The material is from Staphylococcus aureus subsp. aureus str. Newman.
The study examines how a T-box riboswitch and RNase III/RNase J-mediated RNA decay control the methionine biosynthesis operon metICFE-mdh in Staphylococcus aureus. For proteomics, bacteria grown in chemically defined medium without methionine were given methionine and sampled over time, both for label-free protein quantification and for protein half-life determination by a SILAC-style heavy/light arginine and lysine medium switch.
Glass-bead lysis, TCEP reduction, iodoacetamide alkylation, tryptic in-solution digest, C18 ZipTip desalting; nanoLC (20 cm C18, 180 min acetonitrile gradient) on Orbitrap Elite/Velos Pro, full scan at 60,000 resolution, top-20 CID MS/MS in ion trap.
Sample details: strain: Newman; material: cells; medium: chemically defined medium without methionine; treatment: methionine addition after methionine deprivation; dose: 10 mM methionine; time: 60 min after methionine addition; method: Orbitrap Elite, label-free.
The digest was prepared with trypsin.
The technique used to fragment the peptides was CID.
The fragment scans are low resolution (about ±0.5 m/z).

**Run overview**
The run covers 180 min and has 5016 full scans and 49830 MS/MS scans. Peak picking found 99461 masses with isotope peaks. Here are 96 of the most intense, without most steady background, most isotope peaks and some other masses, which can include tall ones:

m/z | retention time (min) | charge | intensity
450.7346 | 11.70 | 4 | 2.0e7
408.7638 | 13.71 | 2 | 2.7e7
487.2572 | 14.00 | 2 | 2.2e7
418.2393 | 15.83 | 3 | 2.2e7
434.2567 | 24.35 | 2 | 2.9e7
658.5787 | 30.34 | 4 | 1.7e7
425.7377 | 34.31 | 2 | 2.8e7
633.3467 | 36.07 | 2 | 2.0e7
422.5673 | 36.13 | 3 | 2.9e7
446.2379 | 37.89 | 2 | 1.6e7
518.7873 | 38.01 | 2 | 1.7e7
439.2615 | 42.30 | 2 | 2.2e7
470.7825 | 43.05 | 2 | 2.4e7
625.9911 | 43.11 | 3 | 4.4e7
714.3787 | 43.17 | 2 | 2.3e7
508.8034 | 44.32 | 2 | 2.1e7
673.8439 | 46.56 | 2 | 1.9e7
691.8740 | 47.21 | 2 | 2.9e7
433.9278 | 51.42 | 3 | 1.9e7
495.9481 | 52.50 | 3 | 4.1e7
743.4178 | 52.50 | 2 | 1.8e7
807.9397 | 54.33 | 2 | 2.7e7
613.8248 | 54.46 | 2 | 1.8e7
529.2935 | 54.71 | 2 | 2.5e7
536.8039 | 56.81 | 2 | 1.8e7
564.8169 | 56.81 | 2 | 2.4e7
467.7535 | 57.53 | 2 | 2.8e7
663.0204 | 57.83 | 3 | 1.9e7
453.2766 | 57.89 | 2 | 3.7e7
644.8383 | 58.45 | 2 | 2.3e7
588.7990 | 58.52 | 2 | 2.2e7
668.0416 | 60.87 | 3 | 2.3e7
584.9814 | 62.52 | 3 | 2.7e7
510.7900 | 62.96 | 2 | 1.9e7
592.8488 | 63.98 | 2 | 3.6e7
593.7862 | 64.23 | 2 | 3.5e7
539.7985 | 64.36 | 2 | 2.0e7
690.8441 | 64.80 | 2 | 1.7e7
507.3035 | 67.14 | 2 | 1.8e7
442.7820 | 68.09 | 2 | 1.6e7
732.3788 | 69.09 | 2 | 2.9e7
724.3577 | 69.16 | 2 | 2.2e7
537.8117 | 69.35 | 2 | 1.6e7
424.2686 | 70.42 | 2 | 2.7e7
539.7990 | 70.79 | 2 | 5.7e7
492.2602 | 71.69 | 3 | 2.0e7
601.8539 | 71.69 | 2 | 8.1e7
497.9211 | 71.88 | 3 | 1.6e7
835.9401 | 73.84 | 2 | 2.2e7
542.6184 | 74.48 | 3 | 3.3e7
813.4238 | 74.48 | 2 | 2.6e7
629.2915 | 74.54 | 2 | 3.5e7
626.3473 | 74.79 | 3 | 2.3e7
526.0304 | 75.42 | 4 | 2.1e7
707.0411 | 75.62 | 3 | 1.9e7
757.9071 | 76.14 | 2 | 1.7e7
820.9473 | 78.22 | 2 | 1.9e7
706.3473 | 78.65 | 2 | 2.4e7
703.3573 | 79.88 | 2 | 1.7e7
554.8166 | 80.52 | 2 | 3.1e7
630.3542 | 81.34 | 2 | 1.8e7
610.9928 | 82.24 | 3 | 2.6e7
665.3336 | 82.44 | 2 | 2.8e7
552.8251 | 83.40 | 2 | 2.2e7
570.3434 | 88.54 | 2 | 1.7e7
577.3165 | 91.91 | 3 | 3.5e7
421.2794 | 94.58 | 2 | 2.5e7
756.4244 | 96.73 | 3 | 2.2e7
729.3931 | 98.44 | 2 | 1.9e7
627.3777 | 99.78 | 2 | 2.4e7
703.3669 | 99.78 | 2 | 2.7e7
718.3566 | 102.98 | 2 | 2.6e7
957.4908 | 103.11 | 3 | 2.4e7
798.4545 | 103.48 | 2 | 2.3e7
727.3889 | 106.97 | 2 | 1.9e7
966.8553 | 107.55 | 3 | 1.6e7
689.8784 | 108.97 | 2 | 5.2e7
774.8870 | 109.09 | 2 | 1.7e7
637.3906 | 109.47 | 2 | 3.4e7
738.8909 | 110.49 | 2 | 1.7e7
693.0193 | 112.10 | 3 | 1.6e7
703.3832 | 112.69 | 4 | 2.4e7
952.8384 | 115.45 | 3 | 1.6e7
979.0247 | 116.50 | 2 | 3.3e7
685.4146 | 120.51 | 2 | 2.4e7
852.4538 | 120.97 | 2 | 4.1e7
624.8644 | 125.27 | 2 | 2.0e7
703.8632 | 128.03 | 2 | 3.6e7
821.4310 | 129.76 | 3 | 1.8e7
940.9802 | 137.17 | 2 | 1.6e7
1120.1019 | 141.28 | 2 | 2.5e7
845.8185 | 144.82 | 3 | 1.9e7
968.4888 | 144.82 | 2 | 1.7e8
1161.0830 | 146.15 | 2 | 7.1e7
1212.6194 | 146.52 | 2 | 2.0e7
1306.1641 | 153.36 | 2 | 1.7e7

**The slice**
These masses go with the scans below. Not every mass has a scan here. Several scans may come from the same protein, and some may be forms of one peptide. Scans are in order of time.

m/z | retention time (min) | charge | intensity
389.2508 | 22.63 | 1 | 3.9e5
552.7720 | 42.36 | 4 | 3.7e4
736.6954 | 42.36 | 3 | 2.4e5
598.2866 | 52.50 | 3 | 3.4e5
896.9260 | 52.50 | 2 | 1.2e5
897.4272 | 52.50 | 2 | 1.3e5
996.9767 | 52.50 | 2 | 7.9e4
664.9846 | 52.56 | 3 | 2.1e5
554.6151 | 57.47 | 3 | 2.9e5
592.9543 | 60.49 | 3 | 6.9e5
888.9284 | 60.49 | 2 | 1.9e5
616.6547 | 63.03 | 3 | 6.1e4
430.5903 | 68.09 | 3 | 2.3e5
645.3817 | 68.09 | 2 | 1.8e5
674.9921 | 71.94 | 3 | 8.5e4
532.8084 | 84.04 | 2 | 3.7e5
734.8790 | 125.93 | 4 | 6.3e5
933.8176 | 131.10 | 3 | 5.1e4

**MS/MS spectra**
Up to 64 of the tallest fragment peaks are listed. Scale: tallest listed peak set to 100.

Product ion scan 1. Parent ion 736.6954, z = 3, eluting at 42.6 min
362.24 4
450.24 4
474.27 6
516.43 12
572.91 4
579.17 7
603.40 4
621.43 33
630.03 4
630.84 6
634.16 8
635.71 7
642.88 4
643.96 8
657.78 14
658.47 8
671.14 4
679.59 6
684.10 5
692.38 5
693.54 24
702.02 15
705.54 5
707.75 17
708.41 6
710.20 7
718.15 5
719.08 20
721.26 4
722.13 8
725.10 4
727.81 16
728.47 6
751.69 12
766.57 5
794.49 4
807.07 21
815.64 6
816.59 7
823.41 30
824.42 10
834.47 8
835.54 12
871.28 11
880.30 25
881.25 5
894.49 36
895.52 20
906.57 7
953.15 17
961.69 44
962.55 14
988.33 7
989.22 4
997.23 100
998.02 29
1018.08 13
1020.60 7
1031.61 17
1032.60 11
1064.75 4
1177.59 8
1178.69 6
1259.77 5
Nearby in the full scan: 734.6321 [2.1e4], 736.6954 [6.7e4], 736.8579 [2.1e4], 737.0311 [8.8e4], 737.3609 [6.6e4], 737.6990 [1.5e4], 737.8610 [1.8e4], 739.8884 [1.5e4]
Best match: SKAYEQSGVNIHAGYEAVER [firm, 99%]
Source protein: Phosphoribosylformylglycinamidine cyclo-ligase (purM, A6QFS9)
Assignments:
mz,ion
474.27,y4
603.40,y5
823.41,y7
894.49,y8
1031.61,y9
516.43,y9++
572.91,y10++
751.69,y14++
815.64,y15++
880.30,y16++
961.69,y17++
997.23,y18++
450.24,b4
1064.75,b10
1177.59,b11
657.78,b12++
693.54,b13++
722.13,b14++
953.15,b18++
834.47,b8-NH3
824.42,y7 13C
895.52,y8 13C
1032.60,y9 13C
1178.69,b11 13C

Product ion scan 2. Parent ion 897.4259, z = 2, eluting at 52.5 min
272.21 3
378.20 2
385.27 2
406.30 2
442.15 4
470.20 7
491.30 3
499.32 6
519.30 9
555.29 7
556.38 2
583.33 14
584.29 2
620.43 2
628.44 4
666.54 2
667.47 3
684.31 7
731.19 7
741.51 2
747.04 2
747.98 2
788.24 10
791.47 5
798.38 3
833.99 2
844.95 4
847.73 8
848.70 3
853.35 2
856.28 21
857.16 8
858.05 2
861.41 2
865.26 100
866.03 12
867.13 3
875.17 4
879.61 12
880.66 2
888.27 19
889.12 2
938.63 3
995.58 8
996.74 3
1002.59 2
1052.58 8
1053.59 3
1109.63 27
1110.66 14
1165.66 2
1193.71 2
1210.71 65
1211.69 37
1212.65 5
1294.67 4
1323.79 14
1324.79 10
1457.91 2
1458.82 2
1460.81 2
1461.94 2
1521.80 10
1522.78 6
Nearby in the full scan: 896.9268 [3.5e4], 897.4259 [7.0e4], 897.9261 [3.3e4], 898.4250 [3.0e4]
Best match: AM(ox)NHITGGGFYENIPR as its M+1 isotope [firm, 99%]
Source protein: Phosphoribosylformylglycinamidine cyclo-ligase (purM, A6QFS9)
Assignments:
mz,ion
272.21,y2
385.27,y3
499.32,y4
628.44,y5
791.47,y6
938.63,y7
995.58,y8
1052.58,y9
1109.63,y10
1210.71,y11
1323.79,y12
1460.81,y13
788.24,y14++
470.20,b4
583.33,b5
684.31,b6
741.51,b7
798.38,b8
1002.59,b10
1165.66,b11
1294.67,b12
1521.80,b14
667.47,b6-NH3
888.27,precursor-H2O++
584.29,b5 13C
996.74,y8 13C
1053.59,y9 13C
1110.66,y10 13C
1211.69,y11 13C
1324.79,y12 13C
1461.94,y13 13C
1522.78,b14 13C

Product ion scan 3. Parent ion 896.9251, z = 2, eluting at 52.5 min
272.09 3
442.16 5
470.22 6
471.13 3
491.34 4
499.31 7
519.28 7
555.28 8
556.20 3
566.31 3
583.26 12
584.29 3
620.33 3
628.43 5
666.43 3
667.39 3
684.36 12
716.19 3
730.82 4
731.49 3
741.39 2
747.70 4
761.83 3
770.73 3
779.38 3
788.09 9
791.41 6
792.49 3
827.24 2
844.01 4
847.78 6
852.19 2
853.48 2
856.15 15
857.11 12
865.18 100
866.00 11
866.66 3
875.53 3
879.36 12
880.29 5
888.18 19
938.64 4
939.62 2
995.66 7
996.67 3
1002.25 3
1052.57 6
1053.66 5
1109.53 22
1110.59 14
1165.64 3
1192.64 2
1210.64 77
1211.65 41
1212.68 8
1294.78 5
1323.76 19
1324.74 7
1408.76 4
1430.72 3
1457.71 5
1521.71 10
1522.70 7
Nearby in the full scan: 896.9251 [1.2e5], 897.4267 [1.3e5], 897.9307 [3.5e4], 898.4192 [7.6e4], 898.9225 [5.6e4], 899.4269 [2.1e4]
Best match: AM(ox)NHITGGGFYENIPR [firm, 99%]
Source protein: Phosphoribosylformylglycinamidine cyclo-ligase (purM, A6QFS9)
Assignments:
mz,ion
272.09,y2
499.31,y4
628.43,y5
791.41,y6
938.64,y7
995.66,y8
1052.57,y9
1109.53,y10
1210.64,y11
1323.76,y12
788.09,y14++
470.22,b4
583.26,b5
684.36,b6
741.39,b7
1165.64,b11
1408.76,b13
1521.71,b14
1192.64,y11-H2O
566.31,b5-NH3
666.43,b6-H2O
442.16,a4
888.18,precursor-H2O++
584.29,b5 13C
792.49,y6 13C
939.62,y7 13C
996.67,y8 13C
1110.59,y10 13C
1211.65,y11 13C
1324.74,y12 13C
1522.70,b14 13C

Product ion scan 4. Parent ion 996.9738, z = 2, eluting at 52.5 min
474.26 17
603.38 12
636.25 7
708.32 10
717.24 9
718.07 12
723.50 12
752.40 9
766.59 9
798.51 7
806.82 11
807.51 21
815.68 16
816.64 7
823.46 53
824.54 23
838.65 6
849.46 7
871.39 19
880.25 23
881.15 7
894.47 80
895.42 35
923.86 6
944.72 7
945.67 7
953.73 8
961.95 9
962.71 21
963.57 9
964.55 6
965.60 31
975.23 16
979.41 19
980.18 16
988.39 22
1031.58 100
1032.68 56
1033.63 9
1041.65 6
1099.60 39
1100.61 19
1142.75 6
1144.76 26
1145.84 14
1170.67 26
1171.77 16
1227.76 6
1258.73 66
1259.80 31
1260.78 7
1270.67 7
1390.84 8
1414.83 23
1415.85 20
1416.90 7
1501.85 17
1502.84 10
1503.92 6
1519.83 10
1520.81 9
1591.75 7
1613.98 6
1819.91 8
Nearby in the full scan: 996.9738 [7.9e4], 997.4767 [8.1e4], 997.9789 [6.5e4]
Relative to scan 1, this peptide measures about 215.13 Da lighter. The peaks in common include that scan's y5, y7, y8, y9, y15++ and y16++. Moved by the same mass: scan 1's b10 to 849.46 (b8 here).
Best match: AYEQSGVNIHAGYEAVER [firm, 99%]
Source protein: Phosphoribosylformylglycinamidine cyclo-ligase (purM, A6QFS9)
Assignments:
mz,ion
603.38,y5
766.59,y6
823.46,y7
894.47,y8
1031.58,y9
1144.76,y10
1258.73,y11
1414.83,y13
1501.85,y14
815.68,y15++
880.25,y16++
636.25,b6
849.46,b8
1099.60,b10
1170.67,b11
1227.76,b12
1390.84,b13
1519.83,b14
474.26,b4-H2O
1142.75,a11
988.39,precursor-H2O++
824.54,y7 13C
895.42,y8 13C
1032.68,y9 13C
1100.61,b10 13C
1145.84,y10 13C
1171.77,b11 13C
1259.80,y11 13C
1415.85,y13 13C
1502.84,y14 13C
1520.81,b14 13C

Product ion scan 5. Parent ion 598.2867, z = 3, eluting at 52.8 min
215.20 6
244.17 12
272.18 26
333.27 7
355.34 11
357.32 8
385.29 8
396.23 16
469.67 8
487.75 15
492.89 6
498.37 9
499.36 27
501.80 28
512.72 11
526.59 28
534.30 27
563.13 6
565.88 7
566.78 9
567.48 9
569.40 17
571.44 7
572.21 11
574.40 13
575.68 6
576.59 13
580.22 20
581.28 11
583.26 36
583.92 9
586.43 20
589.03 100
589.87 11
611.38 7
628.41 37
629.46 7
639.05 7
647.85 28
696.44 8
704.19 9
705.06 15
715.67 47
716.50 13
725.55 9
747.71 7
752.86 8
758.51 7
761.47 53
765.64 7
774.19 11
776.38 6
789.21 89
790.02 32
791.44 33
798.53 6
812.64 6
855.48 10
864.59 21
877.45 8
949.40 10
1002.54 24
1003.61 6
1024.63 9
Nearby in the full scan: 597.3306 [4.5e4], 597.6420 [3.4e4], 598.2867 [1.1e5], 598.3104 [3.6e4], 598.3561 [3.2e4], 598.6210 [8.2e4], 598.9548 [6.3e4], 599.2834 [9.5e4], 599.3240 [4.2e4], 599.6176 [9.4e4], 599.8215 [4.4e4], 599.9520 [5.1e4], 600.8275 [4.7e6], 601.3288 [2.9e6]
Same neutral mass as scan 3, at another charge and at about the same time. The peaks in common include scan 3's y2, y4, y5 and y6.
Best match: AM(ox)NHITGGGFYENIPR [firm, 99%]
Source protein: Phosphoribosylformylglycinamidine cyclo-ligase (purM, A6QFS9)
Assignments:
mz,ion
272.18,y2
385.29,y3
499.36,y4
628.41,y5
791.44,y6
396.23,y6++
498.37,y8++
333.27,b3
798.53,b8
855.48,b9
1002.54,b10
501.80,b10++
647.85,b12++
705.06,b13++
761.47,b14++
611.38,y5-NH3
492.89,b10-H2O++
574.40,b11-H2O++
639.05,b12-H2O++
583.26,b11++ or b5
629.46,y5 13C
1003.61,b10 13C

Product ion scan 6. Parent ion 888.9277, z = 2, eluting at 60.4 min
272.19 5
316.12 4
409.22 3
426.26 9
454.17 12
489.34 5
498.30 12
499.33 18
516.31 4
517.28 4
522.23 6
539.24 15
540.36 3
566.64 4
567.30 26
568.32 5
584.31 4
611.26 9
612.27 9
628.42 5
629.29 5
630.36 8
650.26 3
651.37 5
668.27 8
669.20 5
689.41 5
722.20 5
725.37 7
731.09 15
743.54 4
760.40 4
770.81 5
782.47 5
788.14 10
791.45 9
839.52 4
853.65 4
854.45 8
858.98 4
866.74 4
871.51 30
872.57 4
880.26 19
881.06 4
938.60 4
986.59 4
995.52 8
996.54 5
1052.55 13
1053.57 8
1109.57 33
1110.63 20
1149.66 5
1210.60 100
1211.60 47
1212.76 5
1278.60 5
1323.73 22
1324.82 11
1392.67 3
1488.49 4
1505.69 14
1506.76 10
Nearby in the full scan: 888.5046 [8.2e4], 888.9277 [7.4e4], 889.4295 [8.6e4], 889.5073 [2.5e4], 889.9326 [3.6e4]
Against scan 3, this peptide measures about 15.99 Da lighter. Shared peaks include that scan's y6, y7, y8, y9, y10, y11, y12 and y14++. Moved by the same mass: that scan's b4 to 454.17, b5 to 567.30, b6 to 668.27, b7 to 725.37, b11 to 1149.66.
Best match: AMNHITGGGFYENIPR [firm, 99%]
Source protein: Phosphoribosylformylglycinamidine cyclo-ligase (purM, A6QFS9)
Assignments:
mz,ion
272.19,y2
499.33,y4
628.42,y5
791.45,y6
938.60,y7
995.52,y8
498.30,y8++
1052.55,y9
1109.57,y10
1210.60,y11
1323.73,y12
731.09,y13++
788.14,y14++
853.65,y15++
454.17,b4
567.30,b5
668.27,b6
725.37,b7
782.47,b8
839.52,b9
986.59,b10
1149.66,b11
1278.60,b12
1392.67,b13
1505.69,b14
611.26,y5-NH3
650.26,b6-H2O
651.37,b6-NH3
426.26,a4
539.24,a5
880.26,precursor-H2O++
568.32,b5 13C
996.54,y8 13C
1053.57,y9 13C
1110.63,y10 13C
1211.60,y11 13C
1324.82,y12 13C
1506.76,b14 13C

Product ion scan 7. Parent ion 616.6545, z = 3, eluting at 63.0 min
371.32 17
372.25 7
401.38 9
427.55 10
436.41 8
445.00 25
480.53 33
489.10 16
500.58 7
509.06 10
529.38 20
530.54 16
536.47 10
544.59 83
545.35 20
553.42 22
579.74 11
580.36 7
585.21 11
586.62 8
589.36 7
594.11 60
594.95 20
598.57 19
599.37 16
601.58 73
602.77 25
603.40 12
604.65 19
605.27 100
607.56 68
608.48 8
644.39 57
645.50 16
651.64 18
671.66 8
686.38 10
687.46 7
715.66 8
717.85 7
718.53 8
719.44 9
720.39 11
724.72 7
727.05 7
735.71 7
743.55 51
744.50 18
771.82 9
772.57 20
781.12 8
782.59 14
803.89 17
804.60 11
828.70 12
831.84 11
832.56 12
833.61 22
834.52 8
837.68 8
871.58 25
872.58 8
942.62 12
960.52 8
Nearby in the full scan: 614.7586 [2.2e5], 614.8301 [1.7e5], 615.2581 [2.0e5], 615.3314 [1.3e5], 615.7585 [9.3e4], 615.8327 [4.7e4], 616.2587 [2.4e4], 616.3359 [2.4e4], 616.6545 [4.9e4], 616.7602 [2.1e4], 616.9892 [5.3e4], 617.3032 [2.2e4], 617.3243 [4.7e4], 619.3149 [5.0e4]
Best match: QIHQHDFAQVDQLIR [firm, 99%]
Source protein: Uncharacterized protein (NWMN_0755, A0A0H3KBL5)
Assignments:
mz,ion
401.38,y3
529.38,y4
743.55,y6
871.58,y7
436.41,y7++
942.62,y8
671.66,y11++
735.71,y12++
803.89,y13++
553.42,b9++
781.12,b13++
837.68,b14++
960.52,b8-NH3
536.47,y9-H2O++ or y13+++
594.11,b10-H2O++ or y10-H2O++
644.39,y5 or b5
744.50,y6 13C
872.58,y7 13C

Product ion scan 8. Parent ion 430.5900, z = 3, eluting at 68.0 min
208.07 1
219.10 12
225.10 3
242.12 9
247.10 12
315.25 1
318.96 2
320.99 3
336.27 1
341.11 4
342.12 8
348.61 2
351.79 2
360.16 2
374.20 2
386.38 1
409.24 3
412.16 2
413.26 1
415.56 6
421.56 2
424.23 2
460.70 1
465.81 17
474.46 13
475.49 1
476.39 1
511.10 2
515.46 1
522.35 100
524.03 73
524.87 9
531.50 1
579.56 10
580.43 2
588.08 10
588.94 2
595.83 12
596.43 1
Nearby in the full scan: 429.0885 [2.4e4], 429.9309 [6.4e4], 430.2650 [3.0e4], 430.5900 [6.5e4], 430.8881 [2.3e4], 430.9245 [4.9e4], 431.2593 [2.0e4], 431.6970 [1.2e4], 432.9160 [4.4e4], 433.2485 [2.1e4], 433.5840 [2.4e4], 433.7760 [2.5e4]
Best match: VFIIDSQALKR [firm, 99%]
Source protein: Glycerol uptake operon antiterminator regulatory protein (glpP, A0A0H3K8F7)
Assignments:
mz,ion
351.79,y6++
409.24,y7++
465.81,y8++
522.35,y9++
595.83,y10++
247.10,b2
360.16,b3
588.08,b5
342.12,b3-H2O
219.10,a2
588.94,b5 13C

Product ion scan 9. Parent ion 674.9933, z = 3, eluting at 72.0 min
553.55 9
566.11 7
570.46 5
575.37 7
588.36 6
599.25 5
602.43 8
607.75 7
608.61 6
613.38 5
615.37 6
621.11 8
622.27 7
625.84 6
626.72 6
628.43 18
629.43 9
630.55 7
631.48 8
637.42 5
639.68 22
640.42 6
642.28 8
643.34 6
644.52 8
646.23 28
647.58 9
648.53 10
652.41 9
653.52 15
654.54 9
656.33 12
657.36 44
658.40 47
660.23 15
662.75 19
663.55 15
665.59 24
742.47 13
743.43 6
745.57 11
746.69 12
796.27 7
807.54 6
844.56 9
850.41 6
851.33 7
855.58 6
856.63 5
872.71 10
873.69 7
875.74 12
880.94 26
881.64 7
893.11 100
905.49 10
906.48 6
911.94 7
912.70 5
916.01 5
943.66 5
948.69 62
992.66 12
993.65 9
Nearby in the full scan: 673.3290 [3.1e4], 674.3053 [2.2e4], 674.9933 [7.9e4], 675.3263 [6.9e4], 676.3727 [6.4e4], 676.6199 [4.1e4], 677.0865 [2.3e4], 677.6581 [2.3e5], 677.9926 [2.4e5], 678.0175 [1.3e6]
Best match: YVFLDHNNQFVADQNAK [tentative, 55%]
Source protein: Uncharacterized protein (NWMN_1352, A0A0H3K857), if the peptide is right
Assignments:
mz,ion
575.37,y5
646.23,y6
745.57,y7
880.94,y15++

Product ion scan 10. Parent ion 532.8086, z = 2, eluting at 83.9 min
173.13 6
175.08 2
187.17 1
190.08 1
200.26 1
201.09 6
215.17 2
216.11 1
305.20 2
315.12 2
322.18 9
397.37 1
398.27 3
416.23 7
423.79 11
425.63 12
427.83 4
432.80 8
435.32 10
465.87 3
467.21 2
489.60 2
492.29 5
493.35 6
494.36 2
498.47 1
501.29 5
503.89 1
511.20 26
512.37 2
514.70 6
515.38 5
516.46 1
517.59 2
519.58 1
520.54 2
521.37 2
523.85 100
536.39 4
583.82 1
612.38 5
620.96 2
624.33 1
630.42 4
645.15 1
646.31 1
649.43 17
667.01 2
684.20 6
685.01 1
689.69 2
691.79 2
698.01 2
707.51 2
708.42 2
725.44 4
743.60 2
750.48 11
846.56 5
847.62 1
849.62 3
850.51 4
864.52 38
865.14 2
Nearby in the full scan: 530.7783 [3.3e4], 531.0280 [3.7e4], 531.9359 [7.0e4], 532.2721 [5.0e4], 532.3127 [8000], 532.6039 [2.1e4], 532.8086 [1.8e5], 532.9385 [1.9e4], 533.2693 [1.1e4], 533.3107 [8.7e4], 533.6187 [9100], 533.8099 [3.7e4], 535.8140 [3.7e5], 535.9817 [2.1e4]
Best match: SLNTLTIFR [firm, 99%]
Source protein: Glycerol uptake operon antiterminator regulatory protein (glpP, A0A0H3K8F7)
Assignments:
mz,ion
322.18,y2
435.32,y3
536.39,y4
649.43,y5
750.48,y6
864.52,y7
432.80,y7++
201.09,b2
416.23,b4
630.42,b6
846.56,y7-H2O
423.79,y7-H2O++
398.27,b4-H2O
511.20,b5-H2O
612.38,b6-H2O
725.44,b7-H2O
173.13,a2
501.29,a5
523.85,precursor-H2O++
847.62,y7-H2O 13C

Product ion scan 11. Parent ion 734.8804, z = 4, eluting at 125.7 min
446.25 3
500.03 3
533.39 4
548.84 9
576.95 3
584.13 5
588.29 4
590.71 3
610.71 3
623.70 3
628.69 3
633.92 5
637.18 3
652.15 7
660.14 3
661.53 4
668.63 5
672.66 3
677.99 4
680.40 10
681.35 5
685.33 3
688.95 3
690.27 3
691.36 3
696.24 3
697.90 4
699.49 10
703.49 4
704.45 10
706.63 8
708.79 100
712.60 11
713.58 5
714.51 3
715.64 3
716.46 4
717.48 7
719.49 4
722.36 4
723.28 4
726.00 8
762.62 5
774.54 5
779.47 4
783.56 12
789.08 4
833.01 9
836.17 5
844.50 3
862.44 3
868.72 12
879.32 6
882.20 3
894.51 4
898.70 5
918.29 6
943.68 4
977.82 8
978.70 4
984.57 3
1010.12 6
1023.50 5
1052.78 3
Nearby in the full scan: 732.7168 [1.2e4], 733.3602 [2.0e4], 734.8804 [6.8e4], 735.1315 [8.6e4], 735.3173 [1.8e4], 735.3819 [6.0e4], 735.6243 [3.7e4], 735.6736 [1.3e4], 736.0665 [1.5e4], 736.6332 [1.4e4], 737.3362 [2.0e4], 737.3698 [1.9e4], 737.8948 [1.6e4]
Best match: not identified

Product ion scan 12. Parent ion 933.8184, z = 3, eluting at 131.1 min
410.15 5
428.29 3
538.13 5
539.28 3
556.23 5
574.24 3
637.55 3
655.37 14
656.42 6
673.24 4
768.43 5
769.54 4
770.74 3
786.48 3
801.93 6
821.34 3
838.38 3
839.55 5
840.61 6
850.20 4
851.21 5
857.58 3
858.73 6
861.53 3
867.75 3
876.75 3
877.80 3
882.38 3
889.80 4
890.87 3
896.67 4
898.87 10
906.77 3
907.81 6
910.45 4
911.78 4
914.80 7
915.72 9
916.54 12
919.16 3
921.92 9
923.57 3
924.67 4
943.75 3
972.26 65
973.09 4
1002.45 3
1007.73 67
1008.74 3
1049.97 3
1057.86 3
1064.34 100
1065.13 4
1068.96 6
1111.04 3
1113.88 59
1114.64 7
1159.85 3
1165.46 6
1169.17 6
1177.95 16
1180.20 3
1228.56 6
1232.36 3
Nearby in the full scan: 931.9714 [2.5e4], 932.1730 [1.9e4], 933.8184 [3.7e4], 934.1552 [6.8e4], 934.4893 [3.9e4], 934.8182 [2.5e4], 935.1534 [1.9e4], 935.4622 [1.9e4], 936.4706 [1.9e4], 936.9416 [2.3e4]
Best match: ETNTQVIAGGLINTIDEVNEAVKN(deam)GAK [tentative, 60%]; alternatively ETNTQVIAGGLINTIDEVN(deam)EAVKNGAK [speculative, 10%]; alternatively ETNTQVIAGGLIN(deam)TIDEVNEAVKNGAK [speculative, 5%]
Same sequence; the site is what is uncertain.
Source protein: Glycerol uptake operon antiterminator regulatory protein (glpP, A0A0H3K8F7), if the peptide is right
Assignments under the best match:
mz,ion
801.93,y15++
972.26,y19++
1007.73,y20++
1064.34,y21++
1113.88,y22++
1177.95,y23++
574.24,b5
673.24,b6
786.48,b7
857.58,b8
556.23,b5-H2O
655.37,b6-H2O
768.43,b7-H2O

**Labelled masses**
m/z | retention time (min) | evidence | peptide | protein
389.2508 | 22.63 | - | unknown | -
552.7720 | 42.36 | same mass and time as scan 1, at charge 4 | SKAYEQSGVNIHAGYEAVER | purM
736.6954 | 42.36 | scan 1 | SKAYEQSGVNIHAGYEAVER | purM
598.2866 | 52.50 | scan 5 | AM(ox)NHITGGGFYENIPR | purM
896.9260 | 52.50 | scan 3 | AM(ox)NHITGGGFYENIPR | purM
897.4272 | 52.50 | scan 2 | AM(ox)NHITGGGFYENIPR as its M+1 isotope | purM
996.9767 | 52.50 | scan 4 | AYEQSGVNIHAGYEAVER | purM
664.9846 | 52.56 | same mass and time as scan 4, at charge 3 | AYEQSGVNIHAGYEAVER | purM
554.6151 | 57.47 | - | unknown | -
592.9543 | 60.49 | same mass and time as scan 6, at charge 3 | AMNHITGGGFYENIPR | purM
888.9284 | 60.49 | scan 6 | AMNHITGGGFYENIPR | purM
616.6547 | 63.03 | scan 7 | QIHQHDFAQVDQLIR | Uncharacterized protein (A0A0H3KBL5)
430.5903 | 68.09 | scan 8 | VFIIDSQALKR | glpP
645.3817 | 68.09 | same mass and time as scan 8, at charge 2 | VFIIDSQALKR | glpP
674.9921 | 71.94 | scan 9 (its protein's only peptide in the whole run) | YVFLDHNNQFVADQNAK (uncertain) | Uncharacterized protein (A0A0H3K857), if the peptide is right (rests on one peptide)
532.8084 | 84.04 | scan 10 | SLNTLTIFR | glpP
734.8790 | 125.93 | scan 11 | unknown | -
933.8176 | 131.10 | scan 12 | ETNTQVIAGGLINTIDEVNEAVKN(deam)GAK (uncertain) | glpP, if the peptide is right

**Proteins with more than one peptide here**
- Scans 1, 2, 3, 4, 5 and 6: 3 peptides of Phosphoribosylformylglycinamidine cyclo-ligase (purM, A6QFS9). These scans cover residues 2-21 and 240-255 of its 342 residues.
- Scans 8 and 10: 2 peptides of Glycerol uptake operon antiterminator regulatory protein (glpP, A0A0H3K8F7). These scans cover residues 95-114 of its 180 residues. Scan 12 may belong here too.